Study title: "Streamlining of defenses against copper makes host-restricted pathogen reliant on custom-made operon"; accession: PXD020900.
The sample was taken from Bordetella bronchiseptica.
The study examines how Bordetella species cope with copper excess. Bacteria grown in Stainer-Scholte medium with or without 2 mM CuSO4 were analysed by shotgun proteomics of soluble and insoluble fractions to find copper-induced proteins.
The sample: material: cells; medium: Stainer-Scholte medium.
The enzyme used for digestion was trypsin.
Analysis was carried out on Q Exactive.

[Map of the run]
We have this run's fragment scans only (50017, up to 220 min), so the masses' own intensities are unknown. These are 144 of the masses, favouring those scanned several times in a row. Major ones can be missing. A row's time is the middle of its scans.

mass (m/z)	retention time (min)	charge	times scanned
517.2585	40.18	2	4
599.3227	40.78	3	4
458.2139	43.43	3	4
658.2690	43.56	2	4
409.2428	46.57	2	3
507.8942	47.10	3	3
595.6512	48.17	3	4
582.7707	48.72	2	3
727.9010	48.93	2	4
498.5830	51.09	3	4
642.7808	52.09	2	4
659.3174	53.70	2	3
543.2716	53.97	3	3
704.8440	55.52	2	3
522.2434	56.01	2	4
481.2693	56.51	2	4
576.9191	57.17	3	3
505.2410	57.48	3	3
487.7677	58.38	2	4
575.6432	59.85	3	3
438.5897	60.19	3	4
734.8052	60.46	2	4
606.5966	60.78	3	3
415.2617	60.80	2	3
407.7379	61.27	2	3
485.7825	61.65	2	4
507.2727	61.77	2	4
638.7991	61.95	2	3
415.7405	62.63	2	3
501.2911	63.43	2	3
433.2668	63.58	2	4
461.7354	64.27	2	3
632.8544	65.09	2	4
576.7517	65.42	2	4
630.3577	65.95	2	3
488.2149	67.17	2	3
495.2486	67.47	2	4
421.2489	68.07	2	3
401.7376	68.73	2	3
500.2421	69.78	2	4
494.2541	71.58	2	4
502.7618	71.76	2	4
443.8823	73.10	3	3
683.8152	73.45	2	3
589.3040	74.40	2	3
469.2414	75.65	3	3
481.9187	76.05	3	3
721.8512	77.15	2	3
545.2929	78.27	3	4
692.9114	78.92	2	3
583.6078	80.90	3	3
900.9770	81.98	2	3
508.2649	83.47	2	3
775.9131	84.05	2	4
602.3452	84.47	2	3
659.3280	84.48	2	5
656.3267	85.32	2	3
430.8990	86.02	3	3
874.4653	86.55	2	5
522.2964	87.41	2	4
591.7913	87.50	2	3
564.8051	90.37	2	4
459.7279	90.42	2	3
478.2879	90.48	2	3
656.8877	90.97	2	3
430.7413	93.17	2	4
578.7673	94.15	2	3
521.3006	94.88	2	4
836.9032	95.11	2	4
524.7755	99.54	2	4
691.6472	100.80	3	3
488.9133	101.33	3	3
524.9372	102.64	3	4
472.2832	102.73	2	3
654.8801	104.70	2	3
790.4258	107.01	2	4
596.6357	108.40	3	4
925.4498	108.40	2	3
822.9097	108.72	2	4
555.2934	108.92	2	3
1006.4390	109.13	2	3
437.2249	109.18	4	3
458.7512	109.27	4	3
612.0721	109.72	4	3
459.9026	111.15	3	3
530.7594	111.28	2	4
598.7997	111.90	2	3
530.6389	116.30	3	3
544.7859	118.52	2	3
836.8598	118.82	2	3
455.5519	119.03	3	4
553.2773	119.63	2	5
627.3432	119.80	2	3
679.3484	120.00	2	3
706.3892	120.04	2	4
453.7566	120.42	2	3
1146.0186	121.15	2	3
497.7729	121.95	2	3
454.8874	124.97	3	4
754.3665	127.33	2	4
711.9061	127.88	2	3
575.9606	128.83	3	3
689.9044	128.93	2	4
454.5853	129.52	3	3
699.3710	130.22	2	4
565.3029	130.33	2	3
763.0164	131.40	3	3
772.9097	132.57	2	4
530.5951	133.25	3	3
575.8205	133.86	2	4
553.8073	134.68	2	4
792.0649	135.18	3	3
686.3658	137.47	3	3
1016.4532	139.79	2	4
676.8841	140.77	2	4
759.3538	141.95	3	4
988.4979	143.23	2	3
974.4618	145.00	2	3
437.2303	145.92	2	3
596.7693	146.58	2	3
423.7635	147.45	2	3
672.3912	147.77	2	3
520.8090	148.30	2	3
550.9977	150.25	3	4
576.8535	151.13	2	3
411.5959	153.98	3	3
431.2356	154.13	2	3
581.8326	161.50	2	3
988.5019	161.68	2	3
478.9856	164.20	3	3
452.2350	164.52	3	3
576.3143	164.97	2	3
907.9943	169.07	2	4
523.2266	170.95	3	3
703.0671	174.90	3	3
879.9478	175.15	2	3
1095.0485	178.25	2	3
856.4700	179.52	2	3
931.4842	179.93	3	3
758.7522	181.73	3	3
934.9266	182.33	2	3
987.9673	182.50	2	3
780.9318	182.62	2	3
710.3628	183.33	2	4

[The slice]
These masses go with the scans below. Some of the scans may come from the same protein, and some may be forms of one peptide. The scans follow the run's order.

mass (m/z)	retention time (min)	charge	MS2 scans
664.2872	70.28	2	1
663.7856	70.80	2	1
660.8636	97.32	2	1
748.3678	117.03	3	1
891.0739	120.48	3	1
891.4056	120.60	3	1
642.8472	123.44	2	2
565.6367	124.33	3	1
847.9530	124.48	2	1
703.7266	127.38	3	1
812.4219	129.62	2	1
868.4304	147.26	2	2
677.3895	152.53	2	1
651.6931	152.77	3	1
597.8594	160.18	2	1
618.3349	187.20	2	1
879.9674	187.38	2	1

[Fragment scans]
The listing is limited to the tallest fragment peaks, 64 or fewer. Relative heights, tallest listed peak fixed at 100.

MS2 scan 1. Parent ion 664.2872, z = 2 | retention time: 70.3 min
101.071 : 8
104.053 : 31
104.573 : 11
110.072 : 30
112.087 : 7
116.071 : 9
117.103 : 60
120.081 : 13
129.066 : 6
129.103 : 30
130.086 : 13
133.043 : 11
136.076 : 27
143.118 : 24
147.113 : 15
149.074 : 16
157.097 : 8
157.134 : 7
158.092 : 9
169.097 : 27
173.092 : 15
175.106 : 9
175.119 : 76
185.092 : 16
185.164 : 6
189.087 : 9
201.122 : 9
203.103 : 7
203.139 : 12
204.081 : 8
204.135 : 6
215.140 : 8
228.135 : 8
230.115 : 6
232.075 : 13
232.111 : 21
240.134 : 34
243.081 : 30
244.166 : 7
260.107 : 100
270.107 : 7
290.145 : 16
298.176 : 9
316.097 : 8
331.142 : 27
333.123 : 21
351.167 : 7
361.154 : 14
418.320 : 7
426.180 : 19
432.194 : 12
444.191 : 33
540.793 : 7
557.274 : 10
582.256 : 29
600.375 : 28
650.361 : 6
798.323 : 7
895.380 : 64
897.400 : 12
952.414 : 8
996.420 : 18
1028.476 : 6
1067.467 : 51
Putative peptide: VC(cam)ATPTDYEDR via the M+1 peak
Conf.: 0.99
Peak assignments:
101.071 : 8 ?
104.053 : 31 ?
104.573 : 11 ?
110.072 : 30 ?
112.087 : 7 imm. R-NH3
116.071 : 9 ?
117.103 : 60 ?
120.081 : 13 ?
129.066 : 6 ?
129.103 : 30 ?
130.086 : 13 ?
133.043 : 11 imm. C(cam)
136.076 : 27 imm. Y
143.118 : 24 ?
147.113 : 15 ?
149.074 : 16 ?
157.097 : 8 ?
157.134 : 7 ?
158.092 : 9 y1-NH3
169.097 : 27 ?
173.092 : 15 ?
175.106 : 9 ?
175.119 : 76 y1
185.092 : 16 ?
185.164 : 6 ?
189.087 : 9 ?
201.122 : 9 ?
203.103 : 7 ?
203.139 : 12 ?
204.081 : 8 ?
204.135 : 6 ?
215.140 : 8 ?
228.135 : 8 ?
230.115 : 6 ?
232.075 : 13 ?
232.111 : 21 a2
240.134 : 34 ?
243.081 : 30 ?
244.166 : 7 ?
260.107 : 100 b2
270.107 : 7 ?
290.145 : 16 y2
298.176 : 9 ?
316.097 : 8 ?
331.142 : 27 b3
333.123 : 21 int(C(cam)AT)
351.167 : 7 ?
361.154 : 14 ?
418.320 : 7 ?
426.180 : 19 ?
432.194 : 12 b4
444.191 : 33 ?
540.793 : 7 ?
557.274 : 10 ?
582.256 : 29 y4
600.375 : 28 ?
650.361 : 6 ?
798.323 : 7 y6
895.380 : 64 y7
897.400 : 12 ?
952.414 : 8 ?
996.420 : 18 y8
1028.476 : 6 ?
1067.467 : 51 y9

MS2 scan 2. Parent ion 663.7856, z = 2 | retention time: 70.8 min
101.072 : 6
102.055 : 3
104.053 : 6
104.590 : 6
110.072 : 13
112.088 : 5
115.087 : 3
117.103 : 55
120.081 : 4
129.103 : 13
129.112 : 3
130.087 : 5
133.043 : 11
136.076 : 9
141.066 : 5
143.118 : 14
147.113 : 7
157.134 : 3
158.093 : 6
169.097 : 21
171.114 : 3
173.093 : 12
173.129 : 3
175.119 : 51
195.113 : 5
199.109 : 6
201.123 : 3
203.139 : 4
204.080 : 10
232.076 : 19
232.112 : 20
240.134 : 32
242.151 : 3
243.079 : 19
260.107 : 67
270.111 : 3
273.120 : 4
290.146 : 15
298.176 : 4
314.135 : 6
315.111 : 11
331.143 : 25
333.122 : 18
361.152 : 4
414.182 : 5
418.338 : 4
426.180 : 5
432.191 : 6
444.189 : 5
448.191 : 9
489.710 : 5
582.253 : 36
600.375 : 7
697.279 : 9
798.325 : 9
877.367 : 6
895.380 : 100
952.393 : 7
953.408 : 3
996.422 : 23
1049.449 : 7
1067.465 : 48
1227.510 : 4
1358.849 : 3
Putative peptide: VC(cam)ATPTDYEDR
Conf.: 0.99
Peak assignments:
101.072 : 6 ?
102.055 : 3 imm. E
104.053 : 6 ?
104.590 : 6 ?
110.072 : 13 ?
112.088 : 5 imm. R-NH3
115.087 : 3 ?
117.103 : 55 ?
120.081 : 4 ?
129.103 : 13 ?
129.112 : 3 imm. R
130.087 : 5 ?
133.043 : 11 imm. C(cam)
136.076 : 9 imm. Y
141.066 : 5 ?
143.118 : 14 ?
147.113 : 7 ?
157.134 : 3 ?
158.093 : 6 y1-NH3
169.097 : 21 ?
171.114 : 3 int(TP-CO)
173.093 : 12 int(AT)
173.129 : 3 ?
175.119 : 51 y1
195.113 : 5 ?
199.109 : 6 int(TP)
201.123 : 3 ?
203.139 : 4 ?
204.080 : 10 int(C(cam)A-CO)
232.076 : 19 int(C(cam)A)
232.112 : 20 a2
240.134 : 32 ?
242.151 : 3 ?
243.079 : 19 ?
260.107 : 67 b2
270.111 : 3 ?
273.120 : 4 y2-NH3
290.146 : 15 y2
298.176 : 4 ?
314.135 : 6 int(PTD)
315.111 : 11 int(C(cam)AT-H2O)
331.143 : 25 b3
333.122 : 18 int(C(cam)AT)
361.152 : 4 ?
414.182 : 5 b4-H2O
418.338 : 4 ?
426.180 : 5 ?
432.191 : 6 b4
444.189 : 5 ?
448.191 : 9 y7²⁺
489.710 : 5 y8-H2O²⁺
582.253 : 36 y4
600.375 : 7 ?
697.279 : 9 y5
798.325 : 9 y6
877.367 : 6 y7-H2O
895.380 : 100 y7
952.393 : 7 ?
953.408 : 3 ?
996.422 : 23 y8
1049.449 : 7 y9-H2O
1067.465 : 48 y9
1227.510 : 4 ?
1358.849 : 3 ?

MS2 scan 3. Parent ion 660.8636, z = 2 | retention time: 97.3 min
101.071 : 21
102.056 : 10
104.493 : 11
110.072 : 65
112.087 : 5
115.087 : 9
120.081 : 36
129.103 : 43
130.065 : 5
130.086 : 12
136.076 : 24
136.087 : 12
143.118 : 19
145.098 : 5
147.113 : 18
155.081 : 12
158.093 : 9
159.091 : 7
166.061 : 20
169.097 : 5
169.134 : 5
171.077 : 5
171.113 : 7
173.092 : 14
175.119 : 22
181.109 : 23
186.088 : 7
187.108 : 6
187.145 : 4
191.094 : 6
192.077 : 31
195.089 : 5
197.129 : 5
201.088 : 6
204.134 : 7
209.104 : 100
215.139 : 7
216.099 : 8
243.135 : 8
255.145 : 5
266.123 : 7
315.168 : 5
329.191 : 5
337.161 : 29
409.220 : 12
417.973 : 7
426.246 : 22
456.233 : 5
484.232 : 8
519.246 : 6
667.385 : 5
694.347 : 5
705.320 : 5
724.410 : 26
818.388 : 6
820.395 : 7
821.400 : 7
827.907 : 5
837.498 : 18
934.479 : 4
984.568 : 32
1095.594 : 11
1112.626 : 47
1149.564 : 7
Putative peptide: AHQFLGLQPGPR
Conf.: 0.99
Peak assignments:
101.071 : 21 imm. Q
102.056 : 10 ?
104.493 : 11 ?
110.072 : 65 imm. H
112.087 : 5 imm. R-NH3
115.087 : 9 ?
120.081 : 36 imm. F
129.103 : 43 ?
130.065 : 5 ?
130.086 : 12 ?
136.076 : 24 ?
136.087 : 12 ?
143.118 : 19 int(LG-CO)
145.098 : 5 ?
147.113 : 18 ?
155.081 : 12 int(PG)
158.093 : 9 y1-NH3
159.091 : 7 ?
166.061 : 20 ?
169.097 : 5 ?
169.134 : 5 ?
171.077 : 5 ?
171.113 : 7 int(LG)
173.092 : 14 ?
175.119 : 22 y1
181.109 : 23 a2
186.088 : 7 ?
187.108 : 6 ?
187.145 : 4 ?
191.094 : 6 b2-H2O
192.077 : 31 ?
195.089 : 5 ?
197.129 : 5 ?
201.088 : 6 ?
204.134 : 7 ?
209.104 : 100 b2
215.139 : 7 ?
216.099 : 8 ?
243.135 : 8 ?
255.145 : 5 y2-NH3
266.123 : 7 int(HQ)
315.168 : 5 ?
329.191 : 5 y3
337.161 : 29 b3
409.220 : 12 y4-NH3
417.973 : 7 ?
426.246 : 22 y4
456.233 : 5 a4
484.232 : 8 b4
519.246 : 6 ?
667.385 : 5 y6
694.347 : 5 ?
705.320 : 5 ?
724.410 : 26 y7
818.388 : 6 ?
820.395 : 7 ?
821.400 : 7 ?
827.907 : 5 ?
837.498 : 18 y8
934.479 : 4 ?
984.568 : 32 y9
1095.594 : 11 y10-NH3
1112.626 : 47 y10
1149.564 : 7 ?

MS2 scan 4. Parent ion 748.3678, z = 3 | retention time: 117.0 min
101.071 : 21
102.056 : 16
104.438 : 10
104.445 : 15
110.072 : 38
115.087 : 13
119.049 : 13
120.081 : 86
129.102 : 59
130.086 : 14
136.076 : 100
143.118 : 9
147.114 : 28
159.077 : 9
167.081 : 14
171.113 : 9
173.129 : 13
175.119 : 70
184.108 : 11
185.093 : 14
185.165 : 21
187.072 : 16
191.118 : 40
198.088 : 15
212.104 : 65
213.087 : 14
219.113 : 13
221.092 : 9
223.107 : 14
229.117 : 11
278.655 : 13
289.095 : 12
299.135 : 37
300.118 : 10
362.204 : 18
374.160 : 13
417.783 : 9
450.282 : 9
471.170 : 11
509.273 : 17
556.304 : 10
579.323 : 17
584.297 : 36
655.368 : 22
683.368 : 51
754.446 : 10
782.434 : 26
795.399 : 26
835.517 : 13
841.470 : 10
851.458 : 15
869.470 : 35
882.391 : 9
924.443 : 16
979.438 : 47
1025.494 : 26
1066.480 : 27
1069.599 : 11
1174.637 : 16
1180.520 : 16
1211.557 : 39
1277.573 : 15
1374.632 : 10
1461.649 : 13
Putative peptide: RGC(cam)PIVVSYGETETDEFKR
Conf.: 0.90
Peak assignments:
101.071 : 21 ?
102.056 : 16 imm. E
104.438 : 10 ?
104.445 : 15 ?
110.072 : 38 ?
115.087 : 13 ?
119.049 : 13 ?
120.081 : 86 imm. F
129.102 : 59 ?
130.086 : 14 ?
136.076 : 100 imm. Y
143.118 : 9 ?
147.114 : 28 ?
159.077 : 9 int(GE-CO)
167.081 : 14 ?
171.113 : 9 ?
173.129 : 13 ?
175.119 : 70 y1
184.108 : 11 ?
185.093 : 14 ?
185.165 : 21 ?
187.072 : 16 int(GE)
191.118 : 40 ?
198.088 : 15 ?
212.104 : 65 ?
213.087 : 14 ?
219.113 : 13 ?
221.092 : 9 int(YG)
223.107 : 14 ?
229.117 : 11 ?
278.655 : 13 ?
289.095 : 12 ?
299.135 : 37 ?
300.118 : 10 ?
362.204 : 18 ?
374.160 : 13 b3
417.783 : 9 ?
450.282 : 9 y3
471.170 : 11 ?
509.273 : 17 ?
556.304 : 10 a5
579.323 : 17 y4
584.297 : 36 b5
655.368 : 22 a6
683.368 : 51 b6
754.446 : 10 ?
782.434 : 26 b7
795.399 : 26 y6
835.517 : 13 ?
841.470 : 10 a8
851.458 : 15 b8-H2O
869.470 : 35 b8
882.391 : 9 ?
924.443 : 16 y7
979.438 : 47 ?
1025.494 : 26 y8
1066.480 : 27 ?
1069.599 : 11 ?
1174.637 : 16 ?
1180.520 : 16 ?
1211.557 : 39 y10
1277.573 : 15 ?
1374.632 : 10 y11
1461.649 : 13 y12

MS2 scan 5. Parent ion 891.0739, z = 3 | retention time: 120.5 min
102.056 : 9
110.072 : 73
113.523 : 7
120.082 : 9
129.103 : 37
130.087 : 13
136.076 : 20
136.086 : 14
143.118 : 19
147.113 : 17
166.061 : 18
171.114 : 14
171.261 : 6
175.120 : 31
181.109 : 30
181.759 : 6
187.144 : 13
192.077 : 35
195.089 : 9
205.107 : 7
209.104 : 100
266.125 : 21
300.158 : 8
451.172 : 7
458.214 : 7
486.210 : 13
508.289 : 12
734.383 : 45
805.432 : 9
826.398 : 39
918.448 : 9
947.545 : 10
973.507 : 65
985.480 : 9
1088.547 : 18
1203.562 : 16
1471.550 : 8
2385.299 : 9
Putative peptide: AHGGYGVTLEC(cam)GQHDDPAAPEVAYR via the M+1 peak
Conf.: 0.90
Peak assignments:
102.056 : 9 imm. E
110.072 : 73 imm. H
113.523 : 7 ?
120.082 : 9 ?
129.103 : 37 ?
130.087 : 13 ?
136.076 : 20 imm. Y
136.086 : 14 ?
143.118 : 19 int(VA-CO)
147.113 : 17 ?
166.061 : 18 ?
171.114 : 14 int(VA)
171.261 : 6 ?
175.120 : 31 y1
181.109 : 30 a2
181.759 : 6 ?
187.144 : 13 ?
192.077 : 35 ?
195.089 : 9 int(HG)
205.107 : 7 ?
209.104 : 100 b2
266.125 : 21 b3
300.158 : 8 int(EVA)
451.172 : 7 ?
458.214 : 7 a5
486.210 : 13 b5
508.289 : 12 y4
734.383 : 45 y6
805.432 : 9 y7
826.398 : 39 ?
918.448 : 9 ?
947.545 : 10 ?
973.507 : 65 y9
985.480 : 9 b10
1088.547 : 18 y10
1203.562 : 16 y11
1471.550 : 8 ?
2385.299 : 9 ?

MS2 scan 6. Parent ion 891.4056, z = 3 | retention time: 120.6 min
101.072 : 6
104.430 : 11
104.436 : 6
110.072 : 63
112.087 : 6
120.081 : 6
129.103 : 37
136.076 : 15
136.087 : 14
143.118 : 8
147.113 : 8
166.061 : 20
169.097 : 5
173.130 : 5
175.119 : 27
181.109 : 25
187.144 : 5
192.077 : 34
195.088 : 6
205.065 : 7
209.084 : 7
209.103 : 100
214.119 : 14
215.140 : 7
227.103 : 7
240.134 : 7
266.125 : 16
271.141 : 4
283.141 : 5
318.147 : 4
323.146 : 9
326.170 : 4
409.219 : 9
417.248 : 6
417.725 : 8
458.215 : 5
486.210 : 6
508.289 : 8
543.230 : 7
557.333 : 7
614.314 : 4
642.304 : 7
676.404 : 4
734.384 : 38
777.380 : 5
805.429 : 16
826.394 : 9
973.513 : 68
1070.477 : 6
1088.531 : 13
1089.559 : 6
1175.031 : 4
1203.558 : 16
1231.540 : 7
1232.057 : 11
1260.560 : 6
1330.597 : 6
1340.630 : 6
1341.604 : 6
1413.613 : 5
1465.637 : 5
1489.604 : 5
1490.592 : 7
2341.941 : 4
Putative peptide: AHGGYGVTLEC(cam)GQHDDPAAPEVAYR via the M+2 peak
Conf.: 0.95
Peak assignments:
101.072 : 6 imm. Q
104.430 : 11 ?
104.436 : 6 ?
110.072 : 63 imm. H
112.087 : 6 imm. R-NH3
120.081 : 6 ?
129.103 : 37 ?
136.076 : 15 imm. Y
136.087 : 14 ?
143.118 : 8 ?
147.113 : 8 ?
166.061 : 20 ?
169.097 : 5 int(PA)
173.130 : 5 ?
175.119 : 27 y1
181.109 : 25 a2
187.144 : 5 int(TL-CO)
192.077 : 34 ?
195.088 : 6 int(HG)
205.065 : 7 ?
209.084 : 7 ?
209.103 : 100 b2
214.119 : 14 ?
215.140 : 7 int(TL)
227.103 : 7 int(PE)
240.134 : 7 int(PAA)
266.125 : 16 b3
271.141 : 4 ?
283.141 : 5 ?
318.147 : 4 ?
323.146 : 9 b4
326.170 : 4 int(PEV)
409.219 : 9 y3
417.248 : 6 ?
417.725 : 8 ?
458.215 : 5 a5
486.210 : 6 b5
508.289 : 8 y4
543.230 : 7 b6
557.333 : 7 ?
614.314 : 4 ?
642.304 : 7 b7
676.404 : 4 ?
734.384 : 38 y6
777.380 : 5 ?
805.429 : 16 y7
826.394 : 9 ?
973.513 : 68 y9
1070.477 : 6 ?
1088.531 : 13 y10
1089.559 : 6 ?
1175.031 : 4 ?
1203.558 : 16 y11
1231.540 : 7 y23²⁺
1232.057 : 11 ?
1260.560 : 6 ?
1330.597 : 6 b13
1340.630 : 6 y12
1341.604 : 6 ?
1413.613 : 5 ?
1465.637 : 5 ?
1489.604 : 5 ?
1490.592 : 7 ?
2341.941 : 4 ?

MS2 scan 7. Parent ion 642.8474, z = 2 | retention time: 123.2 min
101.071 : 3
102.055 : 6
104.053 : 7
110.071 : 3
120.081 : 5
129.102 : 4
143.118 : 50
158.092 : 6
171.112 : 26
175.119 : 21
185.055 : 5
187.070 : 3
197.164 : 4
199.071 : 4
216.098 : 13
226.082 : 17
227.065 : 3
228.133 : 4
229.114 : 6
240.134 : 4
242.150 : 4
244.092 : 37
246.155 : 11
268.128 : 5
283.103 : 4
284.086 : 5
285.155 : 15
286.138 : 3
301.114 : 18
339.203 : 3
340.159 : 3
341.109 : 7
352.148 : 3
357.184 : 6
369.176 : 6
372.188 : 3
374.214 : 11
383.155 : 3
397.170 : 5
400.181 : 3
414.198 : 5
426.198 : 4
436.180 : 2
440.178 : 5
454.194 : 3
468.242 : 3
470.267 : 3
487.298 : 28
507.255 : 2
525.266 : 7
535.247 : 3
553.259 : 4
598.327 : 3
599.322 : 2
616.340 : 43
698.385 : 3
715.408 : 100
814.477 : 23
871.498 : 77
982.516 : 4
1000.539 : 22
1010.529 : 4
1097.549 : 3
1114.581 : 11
Putative peptide: GLNEGVVELQAR
Conf.: 0.99
Peak assignments:
101.071 : 3 imm. Q
102.055 : 6 imm. E
104.053 : 7 ?
110.071 : 3 ?
120.081 : 5 ?
129.102 : 4 ?
143.118 : 50 a2
158.092 : 6 y1-NH3
171.112 : 26 b2
175.119 : 21 y1
185.055 : 5 ?
187.070 : 3 int(EG)
197.164 : 4 ?
199.071 : 4 ?
216.098 : 13 int(NE-CO)
226.082 : 17 int(NE-H2O)
227.065 : 3 ?
228.133 : 4 int(LN)
229.114 : 6 ?
240.134 : 4 ?
242.150 : 4 int(LQ)
244.092 : 37 int(NE)
246.155 : 11 y2
268.128 : 5 b3-NH3
283.103 : 4 int(NEG-H2O)
284.086 : 5 ?
285.155 : 15 b3
286.138 : 3 int(EGV)
301.114 : 18 int(NEG)
339.203 : 3 ?
340.159 : 3 ?
341.109 : 7 ?
352.148 : 3 ?
357.184 : 6 y3-NH3
369.176 : 6 ?
372.188 : 3 ?
374.214 : 11 y3
383.155 : 3 ?
397.170 : 5 b4-NH3
400.181 : 3 int(NEGV)
414.198 : 5 b4
426.198 : 4 ?
436.180 : 2 ?
440.178 : 5 ?
454.194 : 3 b5-NH3
468.242 : 3 ?
470.267 : 3 y4-NH3
487.298 : 28 y4
507.255 : 2 ?
525.266 : 7 ?
535.247 : 3 ?
553.259 : 4 b6-NH3
598.327 : 3 y5-H2O
599.322 : 2 ?
616.340 : 43 y5
698.385 : 3 y6-NH3
715.408 : 100 y6
814.477 : 23 y7
871.498 : 77 y8
982.516 : 4 ?
1000.539 : 22 y9
1010.529 : 4 ?
1097.549 : 3 y10-NH3
1114.581 : 11 y10

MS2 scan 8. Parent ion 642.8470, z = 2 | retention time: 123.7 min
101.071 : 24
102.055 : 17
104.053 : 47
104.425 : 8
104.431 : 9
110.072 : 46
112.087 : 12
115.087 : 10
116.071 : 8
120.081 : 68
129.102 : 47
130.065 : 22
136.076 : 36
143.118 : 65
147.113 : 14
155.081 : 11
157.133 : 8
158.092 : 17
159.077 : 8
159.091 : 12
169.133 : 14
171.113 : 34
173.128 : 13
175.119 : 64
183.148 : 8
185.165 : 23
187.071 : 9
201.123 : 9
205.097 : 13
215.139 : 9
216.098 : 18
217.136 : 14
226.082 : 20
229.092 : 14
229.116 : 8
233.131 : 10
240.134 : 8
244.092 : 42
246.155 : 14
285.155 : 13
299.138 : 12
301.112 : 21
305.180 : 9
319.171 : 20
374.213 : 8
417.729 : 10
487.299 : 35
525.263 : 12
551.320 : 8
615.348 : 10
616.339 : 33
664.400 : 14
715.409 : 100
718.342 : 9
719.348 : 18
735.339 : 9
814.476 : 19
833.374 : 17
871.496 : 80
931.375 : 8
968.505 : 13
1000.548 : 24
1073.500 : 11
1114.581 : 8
Same precursor as scan 7. Shared peaks include scan 7's y3, y4, y5, y6, y7, y8, y9 and y10.
Putative peptide: GLNEGVVELQAR
Conf.: 0.99
Peak assignments:
101.071 : 24 imm. Q
102.055 : 17 imm. E
104.053 : 47 ?
104.425 : 8 ?
104.431 : 9 ?
110.072 : 46 ?
112.087 : 12 imm. R-NH3
115.087 : 10 ?
116.071 : 8 ?
120.081 : 68 ?
129.102 : 47 ?
130.065 : 22 ?
136.076 : 36 ?
143.118 : 65 a2
147.113 : 14 ?
155.081 : 11 ?
157.133 : 8 ?
158.092 : 17 y1-NH3
159.077 : 8 ?
159.091 : 12 ?
169.133 : 14 ?
171.113 : 34 b2
173.128 : 13 ?
175.119 : 64 y1
183.148 : 8 ?
185.165 : 23 ?
187.071 : 9 ?
201.123 : 9 ?
205.097 : 13 ?
215.139 : 9 ?
216.098 : 18 ?
217.136 : 14 ?
226.082 : 20 ?
229.092 : 14 ?
229.116 : 8 ?
233.131 : 10 ?
240.134 : 8 ?
244.092 : 42 ?
246.155 : 14 y2
285.155 : 13 b3
299.138 : 12 ?
301.112 : 21 int(NEG)
305.180 : 9 ?
319.171 : 20 ?
374.213 : 8 y3
417.729 : 10 ?
487.299 : 35 y4
525.263 : 12 ?
551.320 : 8 ?
615.348 : 10 ?
616.339 : 33 y5
664.400 : 14 ?
715.409 : 100 y6
718.342 : 9 ?
719.348 : 18 ?
735.339 : 9 ?
814.476 : 19 y7
833.374 : 17 ?
871.496 : 80 y8
931.375 : 8 ?
968.505 : 13 ?
1000.548 : 24 y9
1073.500 : 11 ?
1114.581 : 8 y10

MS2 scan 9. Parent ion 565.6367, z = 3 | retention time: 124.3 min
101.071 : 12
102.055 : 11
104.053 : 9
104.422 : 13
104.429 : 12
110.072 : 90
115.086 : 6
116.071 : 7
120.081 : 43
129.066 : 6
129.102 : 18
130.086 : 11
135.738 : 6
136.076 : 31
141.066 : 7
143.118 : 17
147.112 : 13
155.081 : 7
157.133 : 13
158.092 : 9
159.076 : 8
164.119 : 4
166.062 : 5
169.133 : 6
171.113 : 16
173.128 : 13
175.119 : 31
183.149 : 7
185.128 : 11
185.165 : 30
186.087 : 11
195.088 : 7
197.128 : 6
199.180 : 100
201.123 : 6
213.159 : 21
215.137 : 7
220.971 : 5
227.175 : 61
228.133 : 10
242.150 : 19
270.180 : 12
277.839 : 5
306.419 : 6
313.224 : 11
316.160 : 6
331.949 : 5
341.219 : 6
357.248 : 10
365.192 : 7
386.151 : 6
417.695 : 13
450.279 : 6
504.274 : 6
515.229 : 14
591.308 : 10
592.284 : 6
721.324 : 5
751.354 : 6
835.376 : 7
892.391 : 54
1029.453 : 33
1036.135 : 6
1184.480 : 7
Putative peptide: LLVLGAVHGNEVC(cam)GTR
Conf.: 0.90
Peak assignments:
101.071 : 12 int(GA-CO)
102.055 : 11 imm. E
104.053 : 9 ?
104.422 : 13 ?
104.429 : 12 ?
110.072 : 90 imm. H
115.086 : 6 ?
116.071 : 7 ?
120.081 : 43 ?
129.066 : 6 int(GA)
129.102 : 18 ?
130.086 : 11 ?
135.738 : 6 ?
136.076 : 31 ?
141.066 : 7 int(GT-H2O)
143.118 : 17 int(LG-CO)
147.112 : 13 ?
155.081 : 7 ?
157.133 : 13 ?
158.092 : 9 y1-NH3
159.076 : 8 int(GT)
164.119 : 4 ?
166.062 : 5 ?
169.133 : 6 ?
171.113 : 16 int(LG)
173.128 : 13 ?
175.119 : 31 y1
183.149 : 7 ?
185.128 : 11 ?
185.165 : 30 int(LV-CO)
186.087 : 11 ?
195.088 : 7 int(HG)
197.128 : 6 ?
199.180 : 100 a2
201.123 : 6 ?
213.159 : 21 int(LV)
215.137 : 7 ?
220.971 : 5 ?
227.175 : 61 b2
228.133 : 10 int(GAV)
242.150 : 19 int(LGA)
270.180 : 12 int(VLG)
277.839 : 5 ?
306.419 : 6 ?
313.224 : 11 ?
316.160 : 6 y3-NH3
331.949 : 5 ?
341.219 : 6 int(VLGA)
357.248 : 10 ?
365.192 : 7 int(GAVH)
386.151 : 6 ?
417.695 : 13 ?
450.279 : 6 ?
504.274 : 6 ?
515.229 : 14 y9²⁺
591.308 : 10 ?
592.284 : 6 y5
721.324 : 5 y6
751.354 : 6 ?
835.376 : 7 y7
892.391 : 54 y8
1029.453 : 33 y9
1036.135 : 6 ?
1184.480 : 7 ?

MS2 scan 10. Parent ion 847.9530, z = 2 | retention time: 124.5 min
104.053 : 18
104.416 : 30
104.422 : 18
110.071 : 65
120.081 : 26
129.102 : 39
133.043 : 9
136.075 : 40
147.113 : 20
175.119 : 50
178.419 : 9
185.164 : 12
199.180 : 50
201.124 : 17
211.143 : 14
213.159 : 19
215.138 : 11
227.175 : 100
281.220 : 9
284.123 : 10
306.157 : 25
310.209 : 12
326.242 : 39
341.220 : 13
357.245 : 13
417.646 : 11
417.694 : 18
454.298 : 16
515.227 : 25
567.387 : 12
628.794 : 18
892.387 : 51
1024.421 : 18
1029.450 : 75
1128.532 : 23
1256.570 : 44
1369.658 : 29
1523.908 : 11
The same neutral mass as scan 9, in a different charge state and at about the same time. Shared peaks include that scan's b2, y1, y8, y9 and y9²⁺.
Putative peptide: LLVLGAVHGNEVC(cam)GTR
Conf.: 0.90
Peak assignments:
104.053 : 18 ?
104.416 : 30 ?
104.422 : 18 ?
110.071 : 65 imm. H
120.081 : 26 ?
129.102 : 39 ?
133.043 : 9 imm. C(cam)
136.075 : 40 ?
147.113 : 20 ?
175.119 : 50 y1
178.419 : 9 ?
185.164 : 12 int(LV-CO)
199.180 : 50 a2
201.124 : 17 ?
211.143 : 14 ?
213.159 : 19 int(LV)
215.138 : 11 ?
227.175 : 100 b2
281.220 : 9 ?
284.123 : 10 ?
306.157 : 25 ?
310.209 : 12 ?
326.242 : 39 b3
341.220 : 13 int(VLGA)
357.245 : 13 ?
417.646 : 11 ?
417.694 : 18 ?
454.298 : 16 ?
515.227 : 25 y9²⁺
567.387 : 12 b6
628.794 : 18 y12²⁺
892.387 : 51 y8
1024.421 : 18 ?
1029.450 : 75 y9
1128.532 : 23 y10
1256.570 : 44 y12
1369.658 : 29 y13
1523.908 : 11 ?

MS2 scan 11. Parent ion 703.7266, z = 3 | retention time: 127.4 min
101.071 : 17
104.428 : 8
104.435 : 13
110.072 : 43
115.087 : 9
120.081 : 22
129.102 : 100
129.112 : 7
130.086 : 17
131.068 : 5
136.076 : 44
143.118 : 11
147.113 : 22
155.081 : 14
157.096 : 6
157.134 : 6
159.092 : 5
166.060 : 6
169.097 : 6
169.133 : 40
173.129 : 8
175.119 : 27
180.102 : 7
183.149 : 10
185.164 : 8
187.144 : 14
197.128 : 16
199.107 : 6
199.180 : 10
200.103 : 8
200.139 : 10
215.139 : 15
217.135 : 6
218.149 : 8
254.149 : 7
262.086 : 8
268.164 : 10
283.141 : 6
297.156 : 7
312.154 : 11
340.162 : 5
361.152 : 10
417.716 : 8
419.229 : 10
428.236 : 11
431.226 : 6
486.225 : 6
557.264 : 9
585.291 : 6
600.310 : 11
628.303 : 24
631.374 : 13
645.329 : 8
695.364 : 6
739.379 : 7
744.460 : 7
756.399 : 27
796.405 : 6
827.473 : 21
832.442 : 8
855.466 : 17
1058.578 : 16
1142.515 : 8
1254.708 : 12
Putative peptide: REAEAAKVPVDQALAQTLAK
Conf.: 0.99
Peak assignments:
101.071 : 17 imm. Q
104.428 : 8 ?
104.435 : 13 ?
110.072 : 43 ?
115.087 : 9 ?
120.081 : 22 ?
129.102 : 100 y1-H2O
129.112 : 7 a1
130.086 : 17 y1-NH3
131.068 : 5 ?
136.076 : 44 ?
143.118 : 11 ?
147.113 : 22 y1
155.081 : 14 ?
157.096 : 6 ?
157.134 : 6 ?
159.092 : 5 ?
166.060 : 6 ?
169.097 : 6 ?
169.133 : 40 ?
173.129 : 8 ?
175.119 : 27 ?
180.102 : 7 ?
183.149 : 10 ?
185.164 : 8 ?
187.144 : 14 ?
197.128 : 16 ?
199.107 : 6 ?
199.180 : 10 ?
200.103 : 8 ?
200.139 : 10 y2-H2O
215.139 : 15 ?
217.135 : 6 ?
218.149 : 8 y2
254.149 : 7 ?
262.086 : 8 ?
268.164 : 10 ?
283.141 : 6 ?
297.156 : 7 ?
312.154 : 11 int(PVD)
340.162 : 5 b3-NH3
361.152 : 10 ?
417.716 : 8 ?
419.229 : 10 b8-H2O²⁺
428.236 : 11 b8²⁺
431.226 : 6 ?
486.225 : 6 b4
557.264 : 9 b5
585.291 : 6 ?
600.310 : 11 a6
628.303 : 24 b6
631.374 : 13 y6
645.329 : 8 ?
695.364 : 6 ?
739.379 : 7 b7-NH3
744.460 : 7 y7
756.399 : 27 b7
796.405 : 6 ?
827.473 : 21 a8
832.442 : 8 ?
855.466 : 17 b8
1058.578 : 16 y10
1142.515 : 8 ?
1254.708 : 12 y12

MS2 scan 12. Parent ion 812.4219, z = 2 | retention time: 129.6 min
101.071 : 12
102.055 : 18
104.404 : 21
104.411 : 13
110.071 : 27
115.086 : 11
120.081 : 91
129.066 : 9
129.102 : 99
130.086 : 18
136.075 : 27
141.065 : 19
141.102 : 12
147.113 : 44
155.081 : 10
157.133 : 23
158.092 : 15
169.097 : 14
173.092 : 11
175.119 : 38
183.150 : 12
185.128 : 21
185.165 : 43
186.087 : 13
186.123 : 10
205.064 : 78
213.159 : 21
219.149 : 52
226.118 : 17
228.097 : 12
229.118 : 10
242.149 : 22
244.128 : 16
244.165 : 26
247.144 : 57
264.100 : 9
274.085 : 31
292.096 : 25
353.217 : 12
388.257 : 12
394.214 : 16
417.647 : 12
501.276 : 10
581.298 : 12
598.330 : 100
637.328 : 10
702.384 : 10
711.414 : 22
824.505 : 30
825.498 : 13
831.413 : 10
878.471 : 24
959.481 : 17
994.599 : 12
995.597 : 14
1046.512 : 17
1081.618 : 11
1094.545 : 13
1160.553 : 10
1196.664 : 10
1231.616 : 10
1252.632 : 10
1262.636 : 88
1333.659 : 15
Putative peptide: no confident match
Part of the spectrum fits: M(ox)GSAPATDQLYEAVR, charge 2, m/z 812.88; its peaks: y1 175.119, b2 205.064, b3 292.096, y5 637.328, y7 878.471, y9 1094.545, y11 1262.636

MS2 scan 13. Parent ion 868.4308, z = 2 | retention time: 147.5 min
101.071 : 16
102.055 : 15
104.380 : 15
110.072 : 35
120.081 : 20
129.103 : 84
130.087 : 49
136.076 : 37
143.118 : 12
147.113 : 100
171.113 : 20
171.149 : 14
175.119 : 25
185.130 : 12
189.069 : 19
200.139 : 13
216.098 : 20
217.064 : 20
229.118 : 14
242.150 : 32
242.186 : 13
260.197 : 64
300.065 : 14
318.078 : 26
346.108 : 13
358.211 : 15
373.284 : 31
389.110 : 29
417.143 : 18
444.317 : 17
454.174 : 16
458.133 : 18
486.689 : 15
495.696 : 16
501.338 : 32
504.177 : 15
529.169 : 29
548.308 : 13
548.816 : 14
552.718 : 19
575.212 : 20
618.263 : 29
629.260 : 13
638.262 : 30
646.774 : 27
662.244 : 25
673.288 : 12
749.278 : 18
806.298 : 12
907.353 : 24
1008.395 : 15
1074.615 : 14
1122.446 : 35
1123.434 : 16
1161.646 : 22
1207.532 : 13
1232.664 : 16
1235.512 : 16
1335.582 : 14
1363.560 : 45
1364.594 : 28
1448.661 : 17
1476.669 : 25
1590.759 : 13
Putative peptide: none found

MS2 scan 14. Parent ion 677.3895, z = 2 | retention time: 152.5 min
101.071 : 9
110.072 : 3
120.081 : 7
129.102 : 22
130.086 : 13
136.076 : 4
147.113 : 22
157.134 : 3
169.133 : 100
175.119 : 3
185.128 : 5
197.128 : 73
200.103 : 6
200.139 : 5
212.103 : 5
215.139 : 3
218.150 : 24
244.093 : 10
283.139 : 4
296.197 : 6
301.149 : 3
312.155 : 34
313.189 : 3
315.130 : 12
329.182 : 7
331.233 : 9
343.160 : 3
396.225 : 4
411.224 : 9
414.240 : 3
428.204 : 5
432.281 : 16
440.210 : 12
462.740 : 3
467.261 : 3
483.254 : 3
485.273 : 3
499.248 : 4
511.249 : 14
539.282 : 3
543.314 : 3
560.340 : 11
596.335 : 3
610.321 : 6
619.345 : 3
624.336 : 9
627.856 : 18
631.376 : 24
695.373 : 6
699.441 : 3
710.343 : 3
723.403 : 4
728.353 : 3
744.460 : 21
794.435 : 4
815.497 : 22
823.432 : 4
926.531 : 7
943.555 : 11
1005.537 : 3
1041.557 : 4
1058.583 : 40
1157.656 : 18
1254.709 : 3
Against scan 11, the neutral mass is about 755.39 Da lighter. The peaks in common include scan 11's y1, y2, y6, y7, y10 and y12.
Putative peptide: VPVDQALAQTLAK
Conf.: 0.99
Peak assignments:
101.071 : 9 imm. Q
110.072 : 3 ?
120.081 : 7 ?
129.102 : 22 y1-H2O
130.086 : 13 y1-NH3
136.076 : 4 ?
147.113 : 22 y1
157.134 : 3 int(AL-CO)
169.133 : 100 a2
175.119 : 3 ?
185.128 : 5 int(AL)
197.128 : 73 b2
200.103 : 6 int(QA)
200.139 : 5 y2-H2O
212.103 : 5 ?
215.139 : 3 int(TL)
218.150 : 24 y2
244.093 : 10 int(DQ)
283.139 : 4 int(AQT-H2O)
296.197 : 6 b3
301.149 : 3 int(AQT)
312.155 : 34 int(PVD)
313.189 : 3 int(QAL)
315.130 : 12 int(DQA)
329.182 : 7 ?
331.233 : 9 y3
343.160 : 3 int(VDQ)
396.225 : 4 ?
411.224 : 9 b4
414.240 : 3 ?
428.204 : 5 ?
432.281 : 16 y4
440.210 : 12 int(PVDQ)
462.740 : 3 ?
467.261 : 3 ?
483.254 : 3 ?
485.273 : 3 ?
499.248 : 4 ?
511.249 : 14 int(PVDQA)
539.282 : 3 b5
543.314 : 3 y5-NH3
560.340 : 11 y5
596.335 : 3 ?
610.321 : 6 b6
619.345 : 3 y12-NH3²⁺
624.336 : 9 int(PVDQAL)
627.856 : 18 y12²⁺
631.376 : 24 y6
695.373 : 6 ?
699.441 : 3 ?
710.343 : 3 ?
723.403 : 4 b7
728.353 : 3 ?
744.460 : 21 y7
794.435 : 4 b8
815.497 : 22 y8
823.432 : 4 ?
926.531 : 7 y9-NH3
943.555 : 11 y9
1005.537 : 3 b10-H2O
1041.557 : 4 y10-NH3
1058.583 : 40 y10
1157.656 : 18 y11
1254.709 : 3 y12

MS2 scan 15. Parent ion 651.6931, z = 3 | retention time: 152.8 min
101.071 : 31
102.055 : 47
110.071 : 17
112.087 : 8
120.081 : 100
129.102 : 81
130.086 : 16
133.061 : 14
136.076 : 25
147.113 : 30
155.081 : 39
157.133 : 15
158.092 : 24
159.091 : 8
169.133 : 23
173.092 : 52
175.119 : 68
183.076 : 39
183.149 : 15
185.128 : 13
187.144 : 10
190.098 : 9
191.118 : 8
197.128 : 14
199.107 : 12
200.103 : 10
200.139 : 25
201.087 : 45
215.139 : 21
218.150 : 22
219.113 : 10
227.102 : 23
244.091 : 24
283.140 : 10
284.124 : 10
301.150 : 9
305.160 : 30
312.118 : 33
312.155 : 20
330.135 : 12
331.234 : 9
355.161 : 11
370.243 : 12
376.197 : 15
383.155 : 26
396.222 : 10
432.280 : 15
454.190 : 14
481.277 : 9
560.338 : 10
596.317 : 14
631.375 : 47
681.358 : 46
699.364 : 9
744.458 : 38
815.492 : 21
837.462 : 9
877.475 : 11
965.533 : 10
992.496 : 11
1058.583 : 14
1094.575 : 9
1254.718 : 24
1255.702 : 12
Relative to scan 11, the neutral mass is about 156.10 Da lighter. The peaks in common include that scan's y1, y2, y6, y7 and y10. Shifted by that mass: that scan's b8 to 699.364 (b7 here).
Putative peptide: EAEAAKVPVDQALAQTLAK
Conf.: 0.99
Peak assignments:
101.071 : 31 imm. Q
102.055 : 47 a1
110.071 : 17 ?
112.087 : 8 ?
120.081 : 100 ?
129.102 : 81 y1-H2O
130.086 : 16 y1-NH3
133.061 : 14 ?
136.076 : 25 ?
147.113 : 30 y1
155.081 : 39 ?
157.133 : 15 int(AL-CO)
158.092 : 24 ?
159.091 : 8 ?
169.133 : 23 int(VP-CO)
173.092 : 52 a2
175.119 : 68 ?
183.076 : 39 b2-H2O
183.149 : 15 ?
185.128 : 13 int(AL)
187.144 : 10 int(TL-CO)
190.098 : 9 ?
191.118 : 8 ?
197.128 : 14 int(VP)
199.107 : 12 ?
200.103 : 10 int(QA)
200.139 : 25 y2-H2O
201.087 : 45 b2
215.139 : 21 int(TL)
218.150 : 22 y2
219.113 : 10 ?
227.102 : 23 ?
244.091 : 24 int(DQ)
283.140 : 10 int(AQT-H2O)
284.124 : 10 ?
301.150 : 9 int(AQT)
305.160 : 30 ?
312.118 : 33 b3-H2O
312.155 : 20 int(PVD)
330.135 : 12 ?
331.234 : 9 y3
355.161 : 11 ?
370.243 : 12 int(AAKV)
376.197 : 15 ?
383.155 : 26 b4-H2O
396.222 : 10 ?
432.280 : 15 y4
454.190 : 14 b5-H2O
481.277 : 9 ?
560.338 : 10 y5
596.317 : 14 ?
631.375 : 47 y6
681.358 : 46 b7-H2O
699.364 : 9 b7
744.458 : 38 y7
815.492 : 21 y8
837.462 : 9 ?
877.475 : 11 b9-H2O
965.533 : 10 ?
992.496 : 11 b10-H2O
1058.583 : 14 y10
1094.575 : 9 ?
1254.718 : 24 ?
1255.702 : 12 ?

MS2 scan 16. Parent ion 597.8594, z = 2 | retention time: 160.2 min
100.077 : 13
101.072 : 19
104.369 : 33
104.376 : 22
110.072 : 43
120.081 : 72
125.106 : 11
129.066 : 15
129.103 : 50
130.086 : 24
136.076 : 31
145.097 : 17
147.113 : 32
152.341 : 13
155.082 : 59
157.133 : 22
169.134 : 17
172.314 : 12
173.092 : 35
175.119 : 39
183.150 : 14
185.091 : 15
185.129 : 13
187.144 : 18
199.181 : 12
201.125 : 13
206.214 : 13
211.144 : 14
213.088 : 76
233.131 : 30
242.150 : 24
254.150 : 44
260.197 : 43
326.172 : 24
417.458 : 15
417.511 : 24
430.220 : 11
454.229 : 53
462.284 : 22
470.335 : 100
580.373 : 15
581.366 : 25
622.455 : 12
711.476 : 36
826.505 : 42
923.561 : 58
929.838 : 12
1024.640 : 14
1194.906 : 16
Putative peptide: ATVPDIQPILK
Conf.: 0.99
Peak assignments:
100.077 : 13 ?
101.072 : 19 imm. Q
104.369 : 33 ?
104.376 : 22 ?
110.072 : 43 ?
120.081 : 72 ?
125.106 : 11 ?
129.066 : 15 ?
129.103 : 50 y1-H2O
130.086 : 24 y1-NH3
136.076 : 31 ?
145.097 : 17 a2
147.113 : 32 y1
152.341 : 13 ?
155.082 : 59 b2-H2O
157.133 : 22 ?
169.134 : 17 ?
172.314 : 12 ?
173.092 : 35 b2
175.119 : 39 ?
183.150 : 14 ?
185.091 : 15 ?
185.129 : 13 ?
187.144 : 18 ?
199.181 : 12 ?
201.125 : 13 ?
206.214 : 13 ?
211.144 : 14 ?
213.088 : 76 ?
233.131 : 30 ?
242.150 : 24 ?
254.150 : 44 b3-H2O
260.197 : 43 y2
326.172 : 24 int(PDI)
417.458 : 15 ?
417.511 : 24 ?
430.220 : 11 ?
454.229 : 53 int(PDIQ)
462.284 : 22 y8²⁺
470.335 : 100 y4
580.373 : 15 ?
581.366 : 25 y5-NH3
622.455 : 12 ?
711.476 : 36 y6
826.505 : 42 y7
923.561 : 58 y8
929.838 : 12 ?
1024.640 : 14 ?
1194.906 : 16 ?

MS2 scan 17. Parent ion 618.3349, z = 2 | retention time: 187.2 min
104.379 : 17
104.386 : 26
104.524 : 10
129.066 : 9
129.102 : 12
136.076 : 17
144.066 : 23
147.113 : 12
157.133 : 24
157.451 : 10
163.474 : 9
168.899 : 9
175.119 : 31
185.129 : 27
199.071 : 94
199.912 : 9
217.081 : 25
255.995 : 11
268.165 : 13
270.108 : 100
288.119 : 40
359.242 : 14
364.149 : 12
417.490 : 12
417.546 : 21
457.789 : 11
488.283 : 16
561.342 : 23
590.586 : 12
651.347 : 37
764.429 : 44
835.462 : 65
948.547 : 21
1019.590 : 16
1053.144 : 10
Putative peptide: DTALALYEALR
Conf.: 0.99
Peak assignments:
104.379 : 17 ?
104.386 : 26 ?
104.524 : 10 ?
129.066 : 9 ?
129.102 : 12 ?
136.076 : 17 imm. Y
144.066 : 23 ?
147.113 : 12 ?
157.133 : 24 int(AL-CO)
157.451 : 10 ?
163.474 : 9 ?
168.899 : 9 ?
175.119 : 31 y1
185.129 : 27 int(AL)
199.071 : 94 b2-H2O
199.912 : 9 ?
217.081 : 25 b2
255.995 : 11 ?
268.165 : 13 ?
270.108 : 100 b3-H2O
288.119 : 40 b3
359.242 : 14 y3
364.149 : 12 int(YEA)
417.490 : 12 ?
417.546 : 21 ?
457.789 : 11 ?
488.283 : 16 y4
561.342 : 23 ?
590.586 : 12 ?
651.347 : 37 y5
764.429 : 44 y6
835.462 : 65 y7
948.547 : 21 y8
1019.590 : 16 y9
1053.144 : 10 ?

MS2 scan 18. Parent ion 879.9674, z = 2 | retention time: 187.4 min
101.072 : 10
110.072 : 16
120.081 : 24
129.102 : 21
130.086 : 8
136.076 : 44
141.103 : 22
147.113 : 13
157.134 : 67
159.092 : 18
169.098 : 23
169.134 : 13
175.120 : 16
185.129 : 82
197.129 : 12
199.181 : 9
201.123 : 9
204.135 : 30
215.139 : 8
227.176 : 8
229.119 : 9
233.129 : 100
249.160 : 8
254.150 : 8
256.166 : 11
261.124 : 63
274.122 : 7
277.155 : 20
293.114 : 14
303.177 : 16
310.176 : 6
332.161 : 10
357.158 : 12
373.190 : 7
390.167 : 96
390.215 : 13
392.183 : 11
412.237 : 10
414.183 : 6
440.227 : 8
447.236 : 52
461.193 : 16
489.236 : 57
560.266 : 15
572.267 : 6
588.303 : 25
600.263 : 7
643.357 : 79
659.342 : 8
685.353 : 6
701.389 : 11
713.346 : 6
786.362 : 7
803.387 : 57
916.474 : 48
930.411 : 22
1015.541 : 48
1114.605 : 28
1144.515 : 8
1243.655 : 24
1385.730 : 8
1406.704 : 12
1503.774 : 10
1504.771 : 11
Putative peptide: AIAPYEVVIC(cam)PVGWGK
Conf.: 0.99
Peak assignments:
101.072 : 10 ?
110.072 : 16 ?
120.081 : 24 ?
129.102 : 21 y1-H2O
130.086 : 8 y1-NH3
136.076 : 44 imm. Y
141.103 : 22 int(AP-CO)
147.113 : 13 y1
157.134 : 67 a2
159.092 : 18 imm. W
169.098 : 23 int(AP)
169.134 : 13 int(PV-CO)
175.120 : 16 ?
185.129 : 82 b2
197.129 : 12 int(PV)
199.181 : 9 ?
201.123 : 9 int(EV-CO)
204.135 : 30 y2
215.139 : 8 ?
227.176 : 8 ?
229.119 : 9 int(EV)
233.129 : 100 int(PY-CO)
249.160 : 8 ?
254.150 : 8 int(PVG)
256.166 : 11 b3
261.124 : 63 int(PY)
274.122 : 7 int(IC(cam))
277.155 : 20 ?
293.114 : 14 int(YE)
303.177 : 16 ?
310.176 : 6 ?
332.161 : 10 int(APY)
357.158 : 12 int(C(cam)PV)
373.190 : 7 y3-NH3
390.167 : 96 int(PYE)
390.215 : 13 y3
392.183 : 11 int(YEV)
412.237 : 10 ?
414.183 : 6 int(C(cam)PVG)
440.227 : 8 ?
447.236 : 52 y4
461.193 : 16 ?
489.236 : 57 int(PYEV)
560.266 : 15 ?
572.267 : 6 ?
588.303 : 25 int(PYEVV)
600.263 : 7 ?
643.357 : 79 y6
659.342 : 8 ?
685.353 : 6 ?
701.389 : 11 int(PYEVVI)
713.346 : 6 ?
786.362 : 7 y7-NH3
803.387 : 57 y7
916.474 : 48 y8
930.411 : 22 ?
1015.541 : 48 y9
1114.605 : 28 y10
1144.515 : 8 ?
1243.655 : 24 y11
1385.730 : 8 ?
1406.704 : 12 ?
1503.774 : 10 y13
1504.771 : 11 y13 iso1

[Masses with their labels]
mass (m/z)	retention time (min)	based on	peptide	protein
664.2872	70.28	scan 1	VC(cam)ATPTDYEDR via the M+1 peak	Succinylglutamate desuccinylase/aspartoacylase family protein (A0ABR4RIK7)
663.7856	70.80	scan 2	VC(cam)ATPTDYEDR	Succinylglutamate desuccinylase/aspartoacylase family protein (A0ABR4RIK7)
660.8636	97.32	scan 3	AHQFLGLQPGPR	Succinylglutamate desuccinylase/aspartoacylase family protein (A0ABR4RIK7)
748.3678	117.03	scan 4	RGC(cam)PIVVSYGETETDEFKR	Alpha/beta hydrolase family protein (A0ABR4RHS6)
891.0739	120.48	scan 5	AHGGYGVTLEC(cam)GQHDDPAAPEVAYR via the M+1 peak	Succinylglutamate desuccinylase/aspartoacylase family protein (A0ABR4RIK7)
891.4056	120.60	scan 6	AHGGYGVTLEC(cam)GQHDDPAAPEVAYR via the M+2 peak	Succinylglutamate desuccinylase/aspartoacylase family protein (A0ABR4RIK7)
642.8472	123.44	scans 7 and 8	GLNEGVVELQAR	proS
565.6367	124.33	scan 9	LLVLGAVHGNEVC(cam)GTR	Succinylglutamate desuccinylase/aspartoacylase family protein (A0ABR4RIK7)
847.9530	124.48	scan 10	LLVLGAVHGNEVC(cam)GTR	Succinylglutamate desuccinylase/aspartoacylase family protein (A0ABR4RIK7)
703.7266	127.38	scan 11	REAEAAKVPVDQALAQTLAK	proS
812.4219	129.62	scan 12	unknown	-
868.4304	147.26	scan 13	unknown	-
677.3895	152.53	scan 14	VPVDQALAQTLAK	proS
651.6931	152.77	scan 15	EAEAAKVPVDQALAQTLAK	proS
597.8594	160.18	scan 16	ATVPDIQPILK	Alpha/beta hydrolase family protein (A0ABR4RHS6)
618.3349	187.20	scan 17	DTALALYEALR	proS
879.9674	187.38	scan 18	AIAPYEVVIC(cam)PVGWGK	proS

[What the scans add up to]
- Scans 1, 2, 3, 5, 6, 9 and 10: 4 peptides of Succinylglutamate desuccinylase/aspartoacylase family protein (L490_2473, A0ABR4RIK7). These scans cover residues 14-41, 90-100 and 202-226 of its 329 residues.
- Scans 4 and 16: 2 peptides of Alpha/beta hydrolase family protein (L490_4246, A0ABR4RHS6). These scans cover residues 21-31 and 219-237 of its 296 residues.
- Scans 7, 8, 11, 14, 15, 17 and 18: 6 peptides of Proline--tRNA ligase (proS, Q7WFN9). These scans cover residues 473-488, 494-504 and 541-572 of its 576 residues.